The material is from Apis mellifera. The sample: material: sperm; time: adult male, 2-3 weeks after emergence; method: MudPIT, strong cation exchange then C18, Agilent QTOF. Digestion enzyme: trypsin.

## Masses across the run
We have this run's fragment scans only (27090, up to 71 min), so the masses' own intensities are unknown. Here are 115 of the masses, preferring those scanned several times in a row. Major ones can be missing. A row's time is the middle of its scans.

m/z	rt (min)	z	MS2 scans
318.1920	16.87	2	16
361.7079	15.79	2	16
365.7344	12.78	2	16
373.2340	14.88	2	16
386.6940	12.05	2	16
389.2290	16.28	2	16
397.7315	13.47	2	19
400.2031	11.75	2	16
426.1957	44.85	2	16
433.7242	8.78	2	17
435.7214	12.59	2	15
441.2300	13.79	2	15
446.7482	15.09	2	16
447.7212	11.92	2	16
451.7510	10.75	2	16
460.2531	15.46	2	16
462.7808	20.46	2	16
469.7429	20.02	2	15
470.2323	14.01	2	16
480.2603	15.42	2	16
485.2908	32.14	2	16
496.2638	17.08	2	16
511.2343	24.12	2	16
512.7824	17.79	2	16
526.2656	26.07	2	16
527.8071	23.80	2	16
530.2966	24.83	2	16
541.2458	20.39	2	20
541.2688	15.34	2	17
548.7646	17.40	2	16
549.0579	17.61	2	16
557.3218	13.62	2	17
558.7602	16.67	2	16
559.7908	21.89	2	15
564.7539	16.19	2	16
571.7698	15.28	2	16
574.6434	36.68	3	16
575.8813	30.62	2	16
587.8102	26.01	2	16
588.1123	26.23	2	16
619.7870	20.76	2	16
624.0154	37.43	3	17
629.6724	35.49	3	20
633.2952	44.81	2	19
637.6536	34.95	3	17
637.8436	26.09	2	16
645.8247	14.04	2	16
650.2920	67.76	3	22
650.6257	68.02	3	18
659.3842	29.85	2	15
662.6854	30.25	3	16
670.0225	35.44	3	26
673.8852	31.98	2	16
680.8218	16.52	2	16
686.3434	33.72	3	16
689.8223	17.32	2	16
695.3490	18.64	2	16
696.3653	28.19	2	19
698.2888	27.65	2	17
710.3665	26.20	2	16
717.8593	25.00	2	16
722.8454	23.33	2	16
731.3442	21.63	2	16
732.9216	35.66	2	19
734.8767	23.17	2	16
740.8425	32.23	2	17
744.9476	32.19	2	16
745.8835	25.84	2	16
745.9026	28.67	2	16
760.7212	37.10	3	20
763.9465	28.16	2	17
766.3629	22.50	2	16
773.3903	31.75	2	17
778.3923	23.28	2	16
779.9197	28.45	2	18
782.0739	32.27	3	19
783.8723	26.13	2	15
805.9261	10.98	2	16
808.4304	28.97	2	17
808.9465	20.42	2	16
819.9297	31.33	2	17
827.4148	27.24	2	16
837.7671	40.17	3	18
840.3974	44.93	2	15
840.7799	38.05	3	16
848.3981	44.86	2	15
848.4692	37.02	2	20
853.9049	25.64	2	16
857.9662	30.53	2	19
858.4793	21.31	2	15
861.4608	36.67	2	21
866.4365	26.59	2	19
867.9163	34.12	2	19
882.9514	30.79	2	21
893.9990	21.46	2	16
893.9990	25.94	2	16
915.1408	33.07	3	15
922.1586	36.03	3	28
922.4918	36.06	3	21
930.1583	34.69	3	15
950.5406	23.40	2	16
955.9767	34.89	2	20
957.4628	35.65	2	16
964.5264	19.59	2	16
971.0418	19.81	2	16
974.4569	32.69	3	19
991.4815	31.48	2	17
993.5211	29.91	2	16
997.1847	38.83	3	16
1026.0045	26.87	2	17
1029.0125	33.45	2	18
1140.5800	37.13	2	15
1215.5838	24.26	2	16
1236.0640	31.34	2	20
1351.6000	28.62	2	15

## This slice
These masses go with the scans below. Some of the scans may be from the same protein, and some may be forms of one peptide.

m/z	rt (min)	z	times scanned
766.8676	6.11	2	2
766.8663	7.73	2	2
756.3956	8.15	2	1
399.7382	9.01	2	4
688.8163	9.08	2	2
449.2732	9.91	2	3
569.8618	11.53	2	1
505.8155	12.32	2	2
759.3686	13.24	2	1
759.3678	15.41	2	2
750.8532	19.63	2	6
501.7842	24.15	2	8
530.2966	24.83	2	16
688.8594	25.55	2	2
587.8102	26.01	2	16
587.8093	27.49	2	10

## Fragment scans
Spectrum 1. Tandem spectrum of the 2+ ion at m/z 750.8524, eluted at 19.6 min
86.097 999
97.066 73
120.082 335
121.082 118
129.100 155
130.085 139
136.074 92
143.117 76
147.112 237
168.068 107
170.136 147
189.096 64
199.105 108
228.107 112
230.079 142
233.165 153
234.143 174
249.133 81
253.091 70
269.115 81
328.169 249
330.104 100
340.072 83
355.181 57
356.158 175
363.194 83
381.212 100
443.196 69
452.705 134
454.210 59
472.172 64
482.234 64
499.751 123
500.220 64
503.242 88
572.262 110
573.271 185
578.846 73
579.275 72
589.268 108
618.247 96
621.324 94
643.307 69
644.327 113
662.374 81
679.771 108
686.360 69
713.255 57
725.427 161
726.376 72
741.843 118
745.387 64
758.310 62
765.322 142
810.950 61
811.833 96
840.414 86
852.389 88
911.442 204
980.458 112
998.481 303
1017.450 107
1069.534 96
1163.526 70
Fragment assignments: {"immonium L/I": 86.097, "immonium F": 120.082, "y1-H2O": 129.100, "y1-NH3": 130.085, "y1": 147.112, "y2": 234.143, "a3": 328.169, "b3": 356.158, "y6^2": 363.194, "y3": 381.212, "b8^2": 452.705, "y9^2": 499.751, "b4": 503.242, "b5-H2O": 572.262, "y10^2": 573.271, "y5-H2O": 579.275, "y11-NH3^2": 621.324, "b6-H2O": 643.307, "precursor-H2O^2": 741.843, "b7-H2O": 758.310, "y7": 840.414, "y8": 911.442, "y9-H2O": 980.458, "y9": 998.481}
Ranking:
1. [-17.0265]-QMLFSADKSEFSK (0.99)
From: Fructose-bisphosphate aldolase (LOC725455, A0A7M7MTN4)

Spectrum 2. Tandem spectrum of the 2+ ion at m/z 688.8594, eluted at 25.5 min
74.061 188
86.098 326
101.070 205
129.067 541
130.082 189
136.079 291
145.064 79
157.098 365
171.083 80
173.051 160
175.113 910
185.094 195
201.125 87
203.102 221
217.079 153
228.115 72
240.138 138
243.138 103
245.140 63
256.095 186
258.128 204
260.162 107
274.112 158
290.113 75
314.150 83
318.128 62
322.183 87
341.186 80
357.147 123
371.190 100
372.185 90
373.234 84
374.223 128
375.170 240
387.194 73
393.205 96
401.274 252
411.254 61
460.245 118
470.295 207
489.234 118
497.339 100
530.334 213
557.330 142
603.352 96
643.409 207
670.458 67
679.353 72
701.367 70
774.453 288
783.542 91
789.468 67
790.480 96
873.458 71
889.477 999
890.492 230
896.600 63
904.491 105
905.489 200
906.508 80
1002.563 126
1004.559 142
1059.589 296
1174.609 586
Fragment assignments: {"a1": 74.061, "immonium L/I": 86.098, "int. DG": 173.051, "b2-H2O": 185.094, "b2": 203.102, "int. TD": 217.079, "b3": 318.128, "y4": 530.334, "y5": 643.409, "y6": 774.453, "y7": 889.477, "y7 M+1": 890.492, "y8": 1002.563, "y9": 1059.589, "y10": 1174.609}
Ranking:
1. TTDGIDMIELLR (0.99)
From: Fructose-bisphosphate aldolase (LOC725455, A0A7M7MTN4)

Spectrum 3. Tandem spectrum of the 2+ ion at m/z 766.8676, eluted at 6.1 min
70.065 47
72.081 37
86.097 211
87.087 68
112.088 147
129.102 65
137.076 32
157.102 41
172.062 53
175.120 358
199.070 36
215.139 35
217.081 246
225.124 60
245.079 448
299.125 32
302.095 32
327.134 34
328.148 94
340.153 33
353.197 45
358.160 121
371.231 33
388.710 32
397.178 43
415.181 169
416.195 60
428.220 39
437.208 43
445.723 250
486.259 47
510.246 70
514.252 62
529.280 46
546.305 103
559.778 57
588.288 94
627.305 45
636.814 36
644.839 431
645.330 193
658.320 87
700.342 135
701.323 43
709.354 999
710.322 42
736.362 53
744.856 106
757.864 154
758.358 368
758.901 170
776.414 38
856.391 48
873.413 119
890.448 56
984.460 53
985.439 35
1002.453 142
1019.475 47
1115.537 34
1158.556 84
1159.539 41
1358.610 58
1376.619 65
Fragment assignments: {"immonium V": 72.081, "immonium L/I": 86.097, "immonium R-NH3": 112.088, "y1": 175.120, "a2": 217.081, "b2": 245.079, "b3-H2O": 340.153, "b3": 358.160, "y6^2": 388.710, "b4-H2O": 397.178, "b4": 415.181, "y3-NH3": 428.220, "y7-NH3^2": 437.208, "y7^2": 445.723, "a5": 486.259, "y8^2": 510.246, "b5": 514.252, "y4-NH3": 529.280, "y4": 546.305, "y9^2": 559.778, "y10^2": 588.288, "y11^2": 644.839, "y11^2 M+1": 645.330, "y5-NH3": 658.320, "y12-H2O^2": 700.342, "y12^2": 709.354, "precursor-H2O^2": 757.864, "precursor-NH3^2": 758.358, "y6": 776.414, "y7-NH3": 873.413, "y7": 890.448, "y8-NH3": 1002.453, "y8": 1019.475, "y10-NH3": 1158.556, "b12": 1358.610}
Ranking:
1. DELGVENTETNRR (0.99)
From: Fructose-bisphosphate aldolase (LOC725455, A0A7M7MTN4)

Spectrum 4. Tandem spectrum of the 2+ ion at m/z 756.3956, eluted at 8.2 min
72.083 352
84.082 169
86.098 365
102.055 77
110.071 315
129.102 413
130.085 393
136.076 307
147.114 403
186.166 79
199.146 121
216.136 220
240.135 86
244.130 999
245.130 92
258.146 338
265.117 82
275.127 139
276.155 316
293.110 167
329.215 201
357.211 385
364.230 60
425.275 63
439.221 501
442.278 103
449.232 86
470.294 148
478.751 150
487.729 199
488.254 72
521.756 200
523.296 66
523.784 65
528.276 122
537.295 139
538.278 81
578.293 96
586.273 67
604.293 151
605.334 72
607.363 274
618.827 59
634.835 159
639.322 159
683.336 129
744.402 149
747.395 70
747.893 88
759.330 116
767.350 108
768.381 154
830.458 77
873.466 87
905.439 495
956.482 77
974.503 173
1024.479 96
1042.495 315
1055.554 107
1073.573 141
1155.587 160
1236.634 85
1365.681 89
Fragment assignments: {"immonium V": 72.083, "immonium K-NH3": 84.082, "immonium L/I": 86.098, "immonium E": 102.055, "immonium H": 110.071, "y1-H2O": 129.102, "y1-NH3": 130.085, "immonium Y": 136.076, "y1": 147.114, "a3": 216.136, "b3": 244.130, "b3 M+1": 245.130, "y2-H2O": 258.146, "int. YE-CO": 265.117, "int. HH": 275.127, "y2": 276.155, "int. YE": 293.110, "a4": 329.215, "b4": 357.211, "int. ILH": 364.230, "y3": 439.221, "b5": 470.294, "b9-H2O^2": 478.751, "y8^2": 521.756, "b10-H2O^2": 528.276, "b10^2": 537.295, "y4": 538.278, "y9^2": 578.293, "b6": 607.363, "b11^2": 618.827, "y10^2": 634.835, "y5": 639.322, "b12^2": 683.336, "b7": 744.402, "precursor-H2O^2": 747.395, "precursor-NH3^2": 747.893, "y6": 768.381, "b8": 873.466, "y7": 905.439, "b9-H2O": 956.482, "b9": 974.503, "y8-H2O": 1024.479, "y8": 1042.495, "b10-H2O": 1055.554, "b10": 1073.573, "y9": 1155.587, "b11": 1236.634, "b12": 1365.681}
Ranking:
1. SGVILHHETVYEK (0.99)
From: Fructose-bisphosphate aldolase (LOC725455, A0A7M7MTN4)

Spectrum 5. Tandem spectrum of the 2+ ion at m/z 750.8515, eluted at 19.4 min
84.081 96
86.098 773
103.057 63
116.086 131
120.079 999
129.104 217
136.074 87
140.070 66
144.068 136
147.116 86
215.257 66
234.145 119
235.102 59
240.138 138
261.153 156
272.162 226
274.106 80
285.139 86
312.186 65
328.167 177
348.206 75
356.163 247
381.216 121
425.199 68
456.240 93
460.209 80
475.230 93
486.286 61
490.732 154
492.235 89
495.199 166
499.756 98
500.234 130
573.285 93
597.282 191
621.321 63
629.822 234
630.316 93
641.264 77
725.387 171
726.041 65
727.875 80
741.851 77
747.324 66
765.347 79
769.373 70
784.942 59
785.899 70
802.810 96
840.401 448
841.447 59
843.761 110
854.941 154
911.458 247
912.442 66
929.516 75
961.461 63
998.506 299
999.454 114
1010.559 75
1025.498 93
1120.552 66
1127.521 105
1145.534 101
The same precursor as scan 1 and at about the same time. Recurring here: scan 1's b3, y1, y2, y3, y7, y8, y9^2 and y10^2.
Fragment assignments: {"immonium K-NH3": 84.081, "immonium L/I": 86.098, "immonium F": 120.079, "y1-H2O": 129.104, "y1": 147.116, "y2": 234.145, "int. SAD": 274.106, "a3": 328.167, "b3": 356.163, "y3": 381.216, "y8^2": 456.240, "int. DKSE": 460.209, "y9-H2O^2": 490.732, "y4-H2O": 492.235, "y9^2": 499.756, "y10^2": 573.285, "y5": 597.282, "y11-NH3^2": 621.321, "y11^2": 629.822, "y11^2 M+1": 630.316, "y6": 725.387, "precursor-H2O^2": 741.851, "y7": 840.401, "y8": 911.458, "y9": 998.506, "y10-H2O": 1127.521, "y10": 1145.534}
Ranking:
1. [-17.0265]-QMLFSADKSEFSK (0.99)
From: Fructose-bisphosphate aldolase (LOC725455, A0A7M7MTN4)

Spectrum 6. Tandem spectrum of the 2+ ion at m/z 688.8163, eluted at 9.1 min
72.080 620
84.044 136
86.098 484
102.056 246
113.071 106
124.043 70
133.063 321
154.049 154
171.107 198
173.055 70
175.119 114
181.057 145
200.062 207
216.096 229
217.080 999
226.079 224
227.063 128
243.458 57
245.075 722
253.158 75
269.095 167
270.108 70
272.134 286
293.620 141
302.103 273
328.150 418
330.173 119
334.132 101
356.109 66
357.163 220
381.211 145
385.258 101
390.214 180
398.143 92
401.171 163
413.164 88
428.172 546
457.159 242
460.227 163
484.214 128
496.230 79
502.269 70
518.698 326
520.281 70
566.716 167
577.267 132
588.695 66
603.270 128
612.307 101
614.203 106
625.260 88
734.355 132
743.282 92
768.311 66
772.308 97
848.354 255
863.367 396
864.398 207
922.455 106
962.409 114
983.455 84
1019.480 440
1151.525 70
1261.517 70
Relative to scan 3, the neutral mass is about 156.10 Da lighter. The peaks in common include that scan's b2 and y1. Moved by the same mass: that scan's y7 to 734.355 (y6 here), y8 to 863.367 (y7 here).
Fragment assignments: {"immonium V": 72.080, "immonium E-H2O": 84.044, "immonium L/I": 86.098, "immonium E": 102.056, "y1": 175.119, "a2": 217.080, "b2-H2O": 227.063, "b2": 245.075, "y2-NH3": 272.134, "a3": 330.173, "y3": 390.214, "b5-H2O": 496.230, "y5-NH3": 603.270, "b6-H2O": 625.260, "y6": 734.355, "y7": 863.367, "y9": 1019.480}
Ranking:
1. DELGVENTETNR (0.99)
From: Fructose-bisphosphate aldolase (LOC725455, A0A7M7MTN4)

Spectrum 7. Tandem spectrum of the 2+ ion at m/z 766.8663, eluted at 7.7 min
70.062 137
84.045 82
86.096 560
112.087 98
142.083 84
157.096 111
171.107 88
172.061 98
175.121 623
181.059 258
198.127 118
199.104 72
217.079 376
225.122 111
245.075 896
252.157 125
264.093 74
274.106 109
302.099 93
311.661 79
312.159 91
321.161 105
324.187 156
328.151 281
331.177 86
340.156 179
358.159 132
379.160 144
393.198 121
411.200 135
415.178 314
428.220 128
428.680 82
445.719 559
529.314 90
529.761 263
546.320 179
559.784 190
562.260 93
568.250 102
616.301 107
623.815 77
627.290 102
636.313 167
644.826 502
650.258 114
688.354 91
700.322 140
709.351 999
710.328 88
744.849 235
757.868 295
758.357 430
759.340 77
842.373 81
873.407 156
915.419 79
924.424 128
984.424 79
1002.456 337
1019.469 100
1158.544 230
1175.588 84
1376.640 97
The same precursor as scan 3, but 2 min later. The peaks in common include scan 3's b3, b4, y1, y7^2, y8, y9^2, y11^2 and y12^2.
Fragment assignments: {"immonium E-H2O": 84.045, "immonium L/I": 86.096, "immonium R-NH3": 112.087, "int. GV": 157.096, "y1": 175.121, "a2": 217.079, "b2": 245.075, "b3-H2O": 340.156, "b3": 358.159, "b4": 415.178, "y3-NH3": 428.220, "y7^2": 445.719, "y4": 546.320, "y9^2": 559.784, "y11-NH3^2": 636.313, "y11^2": 644.826, "y12-H2O^2": 700.322, "y12^2": 709.351, "precursor-H2O^2": 757.868, "precursor-NH3^2": 758.357, "y7-NH3": 873.407, "y8-NH3": 1002.456, "y8": 1019.469, "y10-NH3": 1158.544, "y10": 1175.588}
Ranking:
1. DELGVENTETNRR (0.99)
From: Fructose-bisphosphate aldolase (LOC725455, A0A7M7MTN4)

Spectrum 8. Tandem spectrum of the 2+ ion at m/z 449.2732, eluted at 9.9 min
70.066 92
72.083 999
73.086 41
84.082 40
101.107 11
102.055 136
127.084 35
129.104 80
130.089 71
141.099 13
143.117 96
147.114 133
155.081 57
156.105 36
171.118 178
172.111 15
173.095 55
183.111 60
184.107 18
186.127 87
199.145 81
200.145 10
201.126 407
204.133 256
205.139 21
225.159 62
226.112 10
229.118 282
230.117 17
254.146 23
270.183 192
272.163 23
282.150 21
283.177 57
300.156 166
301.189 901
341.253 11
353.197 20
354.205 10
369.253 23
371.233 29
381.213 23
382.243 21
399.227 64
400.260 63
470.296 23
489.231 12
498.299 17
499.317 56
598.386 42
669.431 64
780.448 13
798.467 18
Fragment assignments: {"immonium P": 70.066, "immonium V": 72.083, "immonium V M+1": 73.086, "immonium K-NH3": 84.082, "immonium K": 101.107, "immonium E": 102.055, "int. PG-CO": 127.084, "y1-H2O": 129.104, "y1-NH3": 130.089, "y1": 147.114, "int. PG": 155.081, "y2-H2O": 186.127, "int. VV": 199.145, "int. VV M+1": 200.145, "a2": 201.126, "y2": 204.133, "y2 M+1": 205.139, "b2": 229.118, "b2 M+1": 230.117, "int. VPG": 254.146, "int. AVV": 270.183, "a3": 272.163, "b3-H2O": 282.150, "y3-H2O": 283.177, "b3": 300.156, "y3": 301.189, "int. AVVV": 369.253, "a4": 371.233, "b4-H2O": 381.213, "y4-H2O": 382.243, "b4": 399.227, "y4": 400.260, "a5": 470.296, "b5": 498.299, "y5": 499.317, "y6": 598.386, "y7": 669.431, "y8-H2O": 780.448, "y8": 798.467}
Ranking:
1. VEAVVVPGK (0.99)
From: Fructose-bisphosphate aldolase (LOC725455, A0A7M7MTN4)

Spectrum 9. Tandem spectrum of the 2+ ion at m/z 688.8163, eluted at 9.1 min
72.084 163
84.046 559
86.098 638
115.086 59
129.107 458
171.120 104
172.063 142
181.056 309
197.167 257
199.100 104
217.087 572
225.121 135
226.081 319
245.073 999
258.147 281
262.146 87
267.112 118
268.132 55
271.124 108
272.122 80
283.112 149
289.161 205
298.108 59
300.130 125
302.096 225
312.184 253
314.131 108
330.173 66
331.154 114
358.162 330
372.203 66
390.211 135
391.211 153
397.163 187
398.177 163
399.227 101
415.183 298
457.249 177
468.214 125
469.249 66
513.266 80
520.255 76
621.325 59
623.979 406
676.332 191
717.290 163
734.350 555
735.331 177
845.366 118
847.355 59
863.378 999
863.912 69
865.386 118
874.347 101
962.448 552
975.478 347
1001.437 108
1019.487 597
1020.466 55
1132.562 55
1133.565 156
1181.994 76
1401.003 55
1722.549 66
The same precursor as scan 6 and at about the same time. Shared peaks include that scan's b2, y3, y6, y7 and y9.
Fragment assignments: {"immonium E-H2O": 84.046, "immonium L/I": 86.098, "a2": 217.087, "b2": 245.073, "y2": 289.161, "a3": 330.173, "b3": 358.162, "y3-H2O": 372.203, "y3": 390.211, "b4-H2O": 397.163, "int. ELGV": 399.227, "b4": 415.183, "y6": 734.350, "y7-H2O": 845.366, "y7": 863.378, "y8": 962.448, "y9-H2O": 1001.437, "y9": 1019.487, "y10": 1132.562}
Ranking:
1. DELGVENTETNR (0.99)
From: Fructose-bisphosphate aldolase (LOC725455, A0A7M7MTN4)

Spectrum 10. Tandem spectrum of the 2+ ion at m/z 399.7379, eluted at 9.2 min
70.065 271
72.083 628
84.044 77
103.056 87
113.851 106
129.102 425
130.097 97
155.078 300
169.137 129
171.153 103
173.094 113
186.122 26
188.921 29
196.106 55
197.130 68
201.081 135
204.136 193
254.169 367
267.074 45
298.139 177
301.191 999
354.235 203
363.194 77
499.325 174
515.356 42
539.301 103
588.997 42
Relative to scan 8, the neutral mass is about 99.07 Da lighter. Shared peaks include that scan's y2, y3 and y5. Moved by the same mass: that scan's b3 to 201.081 (b2 here).
Fragment assignments: {"immonium P": 70.065, "immonium V": 72.083, "immonium E-H2O": 84.044, "y1-H2O": 129.102, "int. PG": 155.078, "int. VP-CO": 169.137, "a2": 173.094, "y2-H2O": 186.122, "int. VP": 197.130, "b2": 201.081, "y2": 204.136, "y3": 301.191, "y5": 499.325}
Ranking:
1. EAVVVPGK (0.99)
From: Fructose-bisphosphate aldolase (LOC725455, A0A7M7MTN4)

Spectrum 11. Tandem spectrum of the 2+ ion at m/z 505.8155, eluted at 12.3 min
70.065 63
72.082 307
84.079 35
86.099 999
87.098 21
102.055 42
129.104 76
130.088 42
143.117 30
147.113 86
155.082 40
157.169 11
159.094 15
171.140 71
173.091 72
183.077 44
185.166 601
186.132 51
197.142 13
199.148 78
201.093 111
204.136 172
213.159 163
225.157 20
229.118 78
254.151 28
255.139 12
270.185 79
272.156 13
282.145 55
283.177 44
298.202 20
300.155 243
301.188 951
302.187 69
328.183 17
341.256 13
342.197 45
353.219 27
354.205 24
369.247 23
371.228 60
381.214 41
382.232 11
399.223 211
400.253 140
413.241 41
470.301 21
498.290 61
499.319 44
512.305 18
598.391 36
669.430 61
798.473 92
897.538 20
Relative to scan 8, this peptide measures about 113.08 Da heavier. The peaks in common include scan 8's y1, y2, y3, y4, y5, y6, y7 and y8. Shifted by that mass: scan 8's b2 to 342.197 (b3 here), b3 to 413.241 (b4 here), b4 to 512.305 (b5 here).
Fragment assignments: {"immonium P": 70.065, "immonium V": 72.082, "immonium K-NH3": 84.079, "immonium L/I": 86.099, "immonium E": 102.055, "y1-H2O": 129.104, "y1-NH3": 130.088, "y1": 147.113, "int. PG": 155.082, "a2": 185.166, "int. VV": 199.148, "y2": 204.136, "b2": 213.159, "int. VE": 229.118, "int. VPG": 254.151, "int. AVV": 270.185, "int. VEA-H2O": 282.145, "y3-H2O": 283.177, "int. VEA": 300.155, "y3": 301.188, "y3 M+1": 302.187, "b3": 342.197, "int. VVPG": 353.219, "int. AVVV": 369.247, "int. VEAV": 399.223, "y4": 400.253, "b4": 413.241, "y5": 499.319, "b5": 512.305, "y6": 598.391, "y7": 669.430, "y8": 798.473, "y9": 897.538}
Ranking:
1. IVEAVVVPGK (0.99)
From: Fructose-bisphosphate aldolase (LOC725455, A0A7M7MTN4)

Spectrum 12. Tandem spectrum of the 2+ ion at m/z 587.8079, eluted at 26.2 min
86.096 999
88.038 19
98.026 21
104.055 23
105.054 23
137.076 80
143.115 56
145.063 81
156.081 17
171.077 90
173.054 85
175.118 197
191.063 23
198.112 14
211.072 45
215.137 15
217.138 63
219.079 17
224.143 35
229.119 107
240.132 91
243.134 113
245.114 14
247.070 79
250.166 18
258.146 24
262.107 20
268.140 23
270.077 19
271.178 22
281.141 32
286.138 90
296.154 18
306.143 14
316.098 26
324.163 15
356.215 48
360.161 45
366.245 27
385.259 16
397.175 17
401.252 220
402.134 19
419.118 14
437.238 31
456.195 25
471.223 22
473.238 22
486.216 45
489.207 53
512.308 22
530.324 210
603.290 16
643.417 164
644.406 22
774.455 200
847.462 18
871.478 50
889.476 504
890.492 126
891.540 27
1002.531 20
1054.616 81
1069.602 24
Relative to scan 2, this peptide measures about 202.10 Da lighter. Recurring here: scan 2's y4, y5, y6 and y7.
Fragment assignments: {"immonium L/I": 86.096, "a1": 88.038, "immonium M": 104.055, "a2": 145.063, "b2": 173.054, "y1": 175.118, "int. IE-CO": 215.137, "int. DM-CO": 219.079, "int. ID": 229.119, "int. IE": 243.134, "int. DM": 247.070, "a3": 258.146, "y2-NH3": 271.178, "b3": 286.138, "int. IEL": 356.215, "int. IDM": 360.161, "int. IDMI": 473.238, "y4-H2O": 512.308, "y4": 530.324, "y5": 643.417, "y6": 774.455, "y7-H2O": 871.478, "y7": 889.476, "y7 M+1": 890.492}
Ranking:
1. DGIDMIELLR (0.99)
From: Fructose-bisphosphate aldolase (LOC725455, A0A7M7MTN4)

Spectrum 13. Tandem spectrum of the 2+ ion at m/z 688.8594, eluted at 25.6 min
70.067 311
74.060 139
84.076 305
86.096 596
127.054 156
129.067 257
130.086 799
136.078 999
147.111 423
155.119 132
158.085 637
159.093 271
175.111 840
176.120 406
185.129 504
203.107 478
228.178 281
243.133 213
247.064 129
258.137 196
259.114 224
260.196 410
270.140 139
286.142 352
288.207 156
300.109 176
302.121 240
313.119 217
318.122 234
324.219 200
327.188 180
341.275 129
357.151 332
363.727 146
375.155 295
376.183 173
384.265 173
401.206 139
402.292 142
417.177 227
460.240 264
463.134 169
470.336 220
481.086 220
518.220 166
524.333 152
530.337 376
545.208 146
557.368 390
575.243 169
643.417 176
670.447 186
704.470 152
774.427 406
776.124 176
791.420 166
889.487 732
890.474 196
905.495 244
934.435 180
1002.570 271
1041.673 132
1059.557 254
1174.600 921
Same precursor as scan 2 and at about the same time. Shared peaks include that scan's b2, b3, y4, y5, y7, y8 and y10.
Fragment assignments: {"a1": 74.060, "immonium L/I": 86.096, "a2": 175.111, "b2": 203.107, "int. DGI": 286.142, "y2": 288.207, "b3-H2O": 300.109, "b3": 318.122, "b4-H2O": 357.151, "b4": 375.155, "y3-NH3": 384.265, "int. GIDM": 417.177, "y4": 530.337, "y5": 643.417, "y6": 774.427, "y7": 889.487, "y8": 1002.570, "y9": 1059.557, "y10": 1174.600}
Ranking:
1. TTDGIDMIELLR (0.99)
From: Fructose-bisphosphate aldolase (LOC725455, A0A7M7MTN4)

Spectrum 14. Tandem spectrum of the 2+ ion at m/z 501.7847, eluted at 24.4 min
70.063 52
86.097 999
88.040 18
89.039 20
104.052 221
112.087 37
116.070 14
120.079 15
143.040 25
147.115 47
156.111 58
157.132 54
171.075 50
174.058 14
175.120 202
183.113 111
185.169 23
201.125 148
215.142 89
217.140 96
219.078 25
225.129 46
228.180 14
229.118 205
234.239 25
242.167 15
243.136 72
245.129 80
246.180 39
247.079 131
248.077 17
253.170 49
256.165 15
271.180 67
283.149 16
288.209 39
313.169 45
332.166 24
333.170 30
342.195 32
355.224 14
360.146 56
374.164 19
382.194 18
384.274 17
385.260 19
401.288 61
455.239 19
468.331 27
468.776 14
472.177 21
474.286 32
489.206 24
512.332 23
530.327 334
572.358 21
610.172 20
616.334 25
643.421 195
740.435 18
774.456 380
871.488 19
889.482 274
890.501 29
Compared with scan 12, the neutral mass is about 172.05 Da lighter. Shared peaks include that scan's y1, y4, y5, y6 and y7.
Fragment assignments: {"immonium L/I": 86.097, "immonium D": 88.040, "immonium M": 104.052, "immonium R-NH3": 112.087, "y1": 175.120, "a2": 201.125, "int. IE-CO": 215.142, "int. MI-CO": 217.140, "int. DM-CO": 219.078, "b2": 229.118, "int. IE": 243.136, "int. MI": 245.129, "int. DM": 247.079, "y2-NH3": 271.180, "y2": 288.209, "a3": 332.166, "y3": 401.288, "b4-H2O": 455.239, "int. DMIE": 489.206, "y4-H2O": 512.332, "y4": 530.327, "y5": 643.421, "y6": 774.456, "y7-H2O": 871.488, "y7": 889.482}
Ranking:
1. IDMIELLR (0.99)
From: Fructose-bisphosphate aldolase (LOC725455, A0A7M7MTN4)

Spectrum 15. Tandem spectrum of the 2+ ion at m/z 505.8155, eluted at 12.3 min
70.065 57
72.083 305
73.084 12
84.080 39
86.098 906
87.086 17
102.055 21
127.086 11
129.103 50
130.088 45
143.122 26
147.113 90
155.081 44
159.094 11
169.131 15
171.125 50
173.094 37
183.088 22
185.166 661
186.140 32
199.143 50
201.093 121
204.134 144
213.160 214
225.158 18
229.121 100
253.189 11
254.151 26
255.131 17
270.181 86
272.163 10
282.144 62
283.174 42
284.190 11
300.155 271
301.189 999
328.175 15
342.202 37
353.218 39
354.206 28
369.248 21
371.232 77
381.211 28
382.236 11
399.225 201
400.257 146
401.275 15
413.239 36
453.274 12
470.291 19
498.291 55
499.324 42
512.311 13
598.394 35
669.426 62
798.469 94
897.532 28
Same precursor as scan 11 and at about the same time. The peaks in common include that scan's y2, y3, y4, y5, y6, y7, y8 and y9.
Fragment assignments: {"immonium P": 70.065, "immonium V": 72.083, "immonium K-NH3": 84.080, "immonium L/I": 86.098, "immonium E": 102.055, "int. PG-CO": 127.086, "y1-H2O": 129.103, "y1-NH3": 130.088, "y1": 147.113, "int. PG": 155.081, "a2": 185.166, "int. VV": 199.143, "y2": 204.134, "b2": 213.160, "int. VE": 229.121, "int. VPG": 254.151, "int. AVV": 270.181, "int. VEA-H2O": 282.144, "y3-H2O": 283.174, "int. VEA": 300.155, "y3": 301.189, "b3": 342.202, "int. VVPG": 353.218, "int. AVVV": 369.248, "int. VEAV": 399.225, "y4": 400.257, "b4": 413.239, "y5": 499.324, "b5": 512.311, "y6": 598.394, "y7": 669.426, "y8": 798.469, "y9": 897.532}
Ranking:
1. IVEAVVVPGK (0.99)
From: Fructose-bisphosphate aldolase (LOC725455, A0A7M7MTN4)

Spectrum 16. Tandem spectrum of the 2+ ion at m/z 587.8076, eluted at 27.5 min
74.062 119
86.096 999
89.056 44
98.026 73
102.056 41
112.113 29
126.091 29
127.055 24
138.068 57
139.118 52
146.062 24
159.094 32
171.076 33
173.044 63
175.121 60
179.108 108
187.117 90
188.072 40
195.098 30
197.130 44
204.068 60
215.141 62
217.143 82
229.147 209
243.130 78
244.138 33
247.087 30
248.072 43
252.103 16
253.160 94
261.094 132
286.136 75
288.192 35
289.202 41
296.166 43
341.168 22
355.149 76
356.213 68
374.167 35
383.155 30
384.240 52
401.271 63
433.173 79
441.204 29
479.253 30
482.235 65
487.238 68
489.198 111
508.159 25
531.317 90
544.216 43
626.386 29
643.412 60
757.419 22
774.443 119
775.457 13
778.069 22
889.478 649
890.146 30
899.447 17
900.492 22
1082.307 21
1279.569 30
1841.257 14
Same precursor as scan 12. Shared peaks include scan 12's b3, y1, y5, y6 and y7.
Fragment assignments: {"immonium L/I": 86.096, "immonium E": 102.056, "y1": 175.121, "int. IE-CO": 215.141, "int. IE": 243.130, "b3": 286.136, "y2": 288.192, "int. IEL": 356.213, "int. MIE": 374.167, "b4-H2O": 383.155, "y3": 401.271, "int. DMIE": 489.198, "y5-NH3": 626.386, "y5": 643.412, "y6-NH3": 757.419, "y6": 774.443, "y6 M+1": 775.457, "y7": 889.478}
Ranking:
1. DGIDMIELLR (0.99)
From: Fructose-bisphosphate aldolase (LOC725455, A0A7M7MTN4)

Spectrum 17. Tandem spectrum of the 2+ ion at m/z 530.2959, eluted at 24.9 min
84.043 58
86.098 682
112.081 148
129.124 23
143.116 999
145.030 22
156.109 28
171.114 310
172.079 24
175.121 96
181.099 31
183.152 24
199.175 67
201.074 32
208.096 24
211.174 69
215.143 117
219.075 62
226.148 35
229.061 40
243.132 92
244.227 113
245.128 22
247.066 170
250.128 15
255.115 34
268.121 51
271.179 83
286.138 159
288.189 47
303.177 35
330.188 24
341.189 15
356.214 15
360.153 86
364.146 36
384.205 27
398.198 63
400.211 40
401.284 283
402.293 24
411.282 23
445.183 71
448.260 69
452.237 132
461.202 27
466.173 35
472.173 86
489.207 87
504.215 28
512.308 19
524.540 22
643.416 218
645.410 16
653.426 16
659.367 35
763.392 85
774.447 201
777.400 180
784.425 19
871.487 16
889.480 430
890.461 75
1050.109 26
Relative to scan 14, this peptide measures about 57.02 Da heavier. Recurring here: that scan's y1, y3, y5, y6 and y7. Shifted by that mass: that scan's b2 to 286.138 (b3 here).
Fragment assignments: {"immonium E-H2O": 84.043, "immonium L/I": 86.098, "a2": 143.116, "b2": 171.114, "y1": 175.121, "int. IE-CO": 215.143, "int. IE": 243.132, "int. MI": 245.128, "b3-H2O": 268.121, "y2-NH3": 271.179, "b3": 286.138, "int. IEL": 356.214, "int. IDM": 360.153, "y3": 401.284, "y3 M+1": 402.293, "int. DMIE": 489.207, "y4-H2O": 512.308, "y5": 643.416, "y6": 774.447, "y7-H2O": 871.487, "y7": 889.480}
Ranking:
1. GIDMIELLR (0.99)
From: Fructose-bisphosphate aldolase (LOC725455, A0A7M7MTN4)

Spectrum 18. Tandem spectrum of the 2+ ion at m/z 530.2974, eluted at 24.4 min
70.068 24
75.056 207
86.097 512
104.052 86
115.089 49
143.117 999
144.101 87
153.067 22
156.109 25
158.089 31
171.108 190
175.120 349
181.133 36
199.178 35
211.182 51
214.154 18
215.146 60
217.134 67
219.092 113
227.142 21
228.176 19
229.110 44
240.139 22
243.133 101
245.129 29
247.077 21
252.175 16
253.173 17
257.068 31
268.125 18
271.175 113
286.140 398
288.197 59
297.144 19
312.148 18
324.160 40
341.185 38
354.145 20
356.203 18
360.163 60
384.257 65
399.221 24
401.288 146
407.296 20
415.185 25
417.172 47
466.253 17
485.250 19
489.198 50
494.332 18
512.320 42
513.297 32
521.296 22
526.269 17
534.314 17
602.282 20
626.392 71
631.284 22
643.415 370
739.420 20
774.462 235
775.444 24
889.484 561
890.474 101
The same precursor as scan 17. Recurring here: that scan's b3, y1, y3, y5, y6 and y7.
Fragment assignments: {"immonium L/I": 86.097, "immonium M": 104.052, "a2": 143.117, "y1-NH3": 158.089, "y1": 175.120, "int. MI-CO": 217.134, "int. IE": 243.133, "int. MI": 245.129, "int. DM": 247.077, "b3-H2O": 268.125, "y2-NH3": 271.175, "b3": 286.140, "int. IDM": 360.163, "y3-NH3": 384.257, "y3": 401.288, "int. DMIE": 489.198, "y4-H2O": 512.320, "y4-NH3": 513.297, "precursor-H2O^2": 521.296, "y5-NH3": 626.392, "y5": 643.415, "y6": 774.462, "y7": 889.484, "y7 M+1": 890.474}
Ranking:
1. GIDMIELLR (0.99)
From: Fructose-bisphosphate aldolase (LOC725455, A0A7M7MTN4)

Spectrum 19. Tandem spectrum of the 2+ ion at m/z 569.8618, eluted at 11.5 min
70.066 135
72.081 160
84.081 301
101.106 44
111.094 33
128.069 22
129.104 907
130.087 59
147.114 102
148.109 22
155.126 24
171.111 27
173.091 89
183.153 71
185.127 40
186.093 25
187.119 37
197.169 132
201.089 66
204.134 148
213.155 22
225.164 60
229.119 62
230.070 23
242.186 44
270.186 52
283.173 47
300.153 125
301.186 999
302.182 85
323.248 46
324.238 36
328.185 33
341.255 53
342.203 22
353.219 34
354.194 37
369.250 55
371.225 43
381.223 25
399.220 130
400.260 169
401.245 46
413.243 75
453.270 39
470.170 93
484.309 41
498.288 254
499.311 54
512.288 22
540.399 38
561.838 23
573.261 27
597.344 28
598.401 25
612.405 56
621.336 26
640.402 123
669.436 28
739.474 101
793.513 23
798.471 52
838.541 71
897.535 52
Compared with scan 11, the neutral mass is about 128.09 Da heavier. The peaks in common include scan 11's y1, y2, y3, y4, y6, y7, y8 and y9. Moved by the same mass: scan 11's b2 to 341.255 (b3 here), b5 to 640.402 (b6 here).
Fragment assignments: {"immonium P": 70.066, "immonium V": 72.081, "immonium K-NH3": 84.081, "a1": 101.106, "y1-H2O": 129.104, "y1-NH3": 130.087, "y1": 147.114, "int. AV": 171.111, "int. EA-CO": 173.091, "int. EA": 201.089, "y2": 204.134, "b2-NH3": 225.164, "int. VE": 229.119, "b2": 242.186, "int. AVV": 270.186, "y3-H2O": 283.173, "int. VEA": 300.153, "y3": 301.186, "b3-H2O": 323.248, "b3": 341.255, "int. IVE": 342.203, "int. VVPG": 353.219, "int. AVVV": 369.250, "int. VEAV": 399.220, "y4": 400.260, "int. IVEA": 413.243, "b4-NH3": 453.270, "y6": 598.401, "a6": 612.405, "b6": 640.402, "y7": 669.436, "b7": 739.474, "y8": 798.471, "b8": 838.541, "y9": 897.535}
Ranking:
1. KIVEAVVVPGK (0.99)
From: Fructose-bisphosphate aldolase (LOC725455, A0A7M7MTN4)

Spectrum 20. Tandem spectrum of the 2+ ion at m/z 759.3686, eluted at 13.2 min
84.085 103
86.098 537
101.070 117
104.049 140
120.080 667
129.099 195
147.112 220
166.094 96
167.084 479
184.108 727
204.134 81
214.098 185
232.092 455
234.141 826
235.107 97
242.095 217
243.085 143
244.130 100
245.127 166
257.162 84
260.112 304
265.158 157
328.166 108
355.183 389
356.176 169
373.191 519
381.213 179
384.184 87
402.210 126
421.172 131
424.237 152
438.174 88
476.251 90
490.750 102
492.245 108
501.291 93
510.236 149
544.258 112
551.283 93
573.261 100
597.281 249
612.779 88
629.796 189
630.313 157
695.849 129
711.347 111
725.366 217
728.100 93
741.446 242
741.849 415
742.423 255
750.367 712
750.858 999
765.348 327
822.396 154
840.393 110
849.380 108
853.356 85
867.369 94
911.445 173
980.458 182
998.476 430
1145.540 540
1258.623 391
Relative to scan 1, this peptide measures about 17.03 Da heavier. Recurring here: scan 1's y1, y2, y3, y8, y9 and y10^2. Moved by the same mass: scan 1's b3 to 373.191.
Fragment assignments: {"immonium L/I": 86.098, "a1": 101.070, "immonium M": 104.049, "immonium F": 120.080, "y1-H2O": 129.099, "y1": 147.112, "y2": 234.141, "int. FS": 235.107, "b2-H2O": 242.095, "b2-NH3": 243.085, "int. DK": 244.130, "int. ML": 245.127, "b2": 260.112, "b3-H2O": 355.183, "b3-NH3": 356.176, "b3": 373.191, "y3": 381.213, "int. FSAD": 421.172, "y9-H2O^2": 490.750, "y4-H2O": 492.245, "y4": 510.236, "y10^2": 573.261, "y5": 597.281, "y11^2": 629.796, "y6": 725.366, "precursor-H2O^2": 750.367, "precursor-NH3^2": 750.858, "y7-H2O": 822.396, "y7": 840.393, "y8": 911.445, "y9-H2O": 980.458, "y9": 998.476, "y10": 1145.540, "y11": 1258.623}
Ranking:
1. QMLFSADKSEFSK (0.99)
From: Fructose-bisphosphate aldolase (LOC725455, A0A7M7MTN4)

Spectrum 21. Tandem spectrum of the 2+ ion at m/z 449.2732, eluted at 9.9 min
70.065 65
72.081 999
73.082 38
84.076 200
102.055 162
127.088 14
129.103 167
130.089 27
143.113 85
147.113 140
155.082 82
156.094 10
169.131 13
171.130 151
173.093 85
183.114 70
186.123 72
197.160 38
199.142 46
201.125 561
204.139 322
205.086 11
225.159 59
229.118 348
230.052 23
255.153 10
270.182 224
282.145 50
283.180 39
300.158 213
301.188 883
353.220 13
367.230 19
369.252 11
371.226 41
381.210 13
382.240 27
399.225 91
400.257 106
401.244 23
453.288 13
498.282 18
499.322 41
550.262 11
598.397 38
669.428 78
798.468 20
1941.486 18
The same precursor as scan 8 and at about the same time. Shared peaks include scan 8's y1, y2, y3, y4, y5, y6, y7 and y8.
Fragment assignments: {"immonium P": 70.065, "immonium V": 72.081, "immonium E": 102.055, "int. PG-CO": 127.088, "y1-H2O": 129.103, "y1-NH3": 130.089, "y1": 147.113, "int. PG": 155.082, "y2-H2O": 186.123, "int. VV": 199.142, "a2": 201.125, "y2": 204.139, "b2": 229.118, "int. AVV": 270.182, "b3-H2O": 282.145, "y3-H2O": 283.180, "b3": 300.158, "y3": 301.188, "int. VVPG": 353.220, "int. AVVV": 369.252, "a4": 371.226, "b4-H2O": 381.210, "y4-H2O": 382.240, "b4": 399.225, "y4": 400.257, "b5": 498.282, "y5": 499.322, "y6": 598.397, "y7": 669.428, "y8": 798.468}
Ranking:
1. VEAVVVPGK (0.99)
From: Fructose-bisphosphate aldolase (LOC725455, A0A7M7MTN4)

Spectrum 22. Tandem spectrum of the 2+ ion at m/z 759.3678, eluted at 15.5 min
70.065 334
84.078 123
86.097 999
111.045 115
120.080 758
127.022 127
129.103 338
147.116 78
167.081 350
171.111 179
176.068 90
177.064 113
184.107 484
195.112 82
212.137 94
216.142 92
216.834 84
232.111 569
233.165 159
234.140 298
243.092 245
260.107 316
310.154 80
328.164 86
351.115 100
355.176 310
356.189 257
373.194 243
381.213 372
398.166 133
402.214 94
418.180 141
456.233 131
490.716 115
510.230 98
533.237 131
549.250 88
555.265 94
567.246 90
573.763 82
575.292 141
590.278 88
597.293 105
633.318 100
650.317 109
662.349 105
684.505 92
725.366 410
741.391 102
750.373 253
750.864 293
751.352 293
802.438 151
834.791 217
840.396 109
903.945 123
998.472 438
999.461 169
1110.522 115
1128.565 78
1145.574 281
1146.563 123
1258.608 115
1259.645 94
The same precursor as scan 20, but 2 min later. The peaks in common include that scan's y1, y2, y3, y5, y6, y7, y9 and y11.
Fragment assignments: {"immonium K-NH3": 84.078, "immonium L/I": 86.097, "immonium F": 120.080, "y1-H2O": 129.103, "y1": 147.116, "y2-H2O": 216.142, "a2": 232.111, "y2": 234.140, "b2": 260.107, "b3-H2O": 355.176, "b3": 373.194, "y3": 381.213, "y8^2": 456.233, "b5-NH3": 590.278, "y5": 597.293, "y6": 725.366, "precursor-H2O^2": 750.373, "precursor-NH3^2": 750.864, "y7": 840.396, "y9": 998.472, "y9 M+1": 999.461, "y10-NH3": 1128.565, "y10": 1145.574, "y10 M+1": 1146.563, "y11": 1258.608}
Ranking:
1. QMLFSADKSEFSK (0.99)
From: Fructose-bisphosphate aldolase (LOC725455, A0A7M7MTN4)

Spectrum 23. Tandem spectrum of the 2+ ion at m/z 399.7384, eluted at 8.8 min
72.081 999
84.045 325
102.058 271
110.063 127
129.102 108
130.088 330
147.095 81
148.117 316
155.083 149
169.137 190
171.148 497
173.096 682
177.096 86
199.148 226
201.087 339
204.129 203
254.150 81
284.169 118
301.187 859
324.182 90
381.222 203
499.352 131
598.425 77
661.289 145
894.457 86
Relative to scan 8, the neutral mass is about 99.07 Da lighter. Shared peaks include scan 8's y2 and y3. Moved by the same mass: scan 8's b3 to 201.087 (b2 here).
Fragment assignments: {"immonium V": 72.081, "immonium E-H2O": 84.045, "a1": 102.058, "y1-H2O": 129.102, "y1-NH3": 130.088, "int. PG": 155.083, "int. VV-CO": 171.148, "a2": 173.096, "int. VV": 199.148, "b2": 201.087, "y2": 204.129, "int. VPG": 254.150, "y3-NH3": 284.169, "y3": 301.187, "b4-H2O": 381.222}
Ranking:
1. EAVVVPGK (0.70)
From: Fructose-bisphosphate aldolase (LOC725455, A0A7M7MTN4), if the peptide is right

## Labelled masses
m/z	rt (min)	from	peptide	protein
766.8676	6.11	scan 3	DELGVENTETNRR	Fructose-bisphosphate aldolase (A0A7M7MTN4)
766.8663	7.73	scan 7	DELGVENTETNRR	Fructose-bisphosphate aldolase (A0A7M7MTN4)
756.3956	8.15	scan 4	SGVILHHETVYEK	Fructose-bisphosphate aldolase (A0A7M7MTN4)
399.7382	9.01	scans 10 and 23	EAVVVPGK	Fructose-bisphosphate aldolase (A0A7M7MTN4)
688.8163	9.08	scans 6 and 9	DELGVENTETNR	Fructose-bisphosphate aldolase (A0A7M7MTN4)
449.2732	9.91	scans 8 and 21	VEAVVVPGK	Fructose-bisphosphate aldolase (A0A7M7MTN4)
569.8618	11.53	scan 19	KIVEAVVVPGK	Fructose-bisphosphate aldolase (A0A7M7MTN4)
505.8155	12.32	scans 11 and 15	IVEAVVVPGK	Fructose-bisphosphate aldolase (A0A7M7MTN4)
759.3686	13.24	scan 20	QMLFSADKSEFSK	Fructose-bisphosphate aldolase (A0A7M7MTN4)
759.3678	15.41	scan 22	QMLFSADKSEFSK	Fructose-bisphosphate aldolase (A0A7M7MTN4)
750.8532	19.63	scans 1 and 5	[-17.0265]-QMLFSADKSEFSK	Fructose-bisphosphate aldolase (A0A7M7MTN4)
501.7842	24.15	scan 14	IDMIELLR	Fructose-bisphosphate aldolase (A0A7M7MTN4)
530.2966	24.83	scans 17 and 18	GIDMIELLR	Fructose-bisphosphate aldolase (A0A7M7MTN4)
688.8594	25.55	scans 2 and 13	TTDGIDMIELLR	Fructose-bisphosphate aldolase (A0A7M7MTN4)
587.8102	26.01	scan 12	DGIDMIELLR	Fructose-bisphosphate aldolase (A0A7M7MTN4)
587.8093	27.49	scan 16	DGIDMIELLR	Fructose-bisphosphate aldolase (A0A7M7MTN4)

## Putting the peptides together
- Scans 1, 2, 3, 4, 5, 6, 7, 8, 9, 10, 11, 12, 13, 14, 15, 16, 17, 18, 19, 20, 21 and 22: 12 peptides of Fructose-bisphosphate aldolase (LOC725455, A0A7M7MTN4). These scans cover residues 34-44, 61-73, 77-89 and 92-116 of its 369 residues. Scan 23 may belong here too.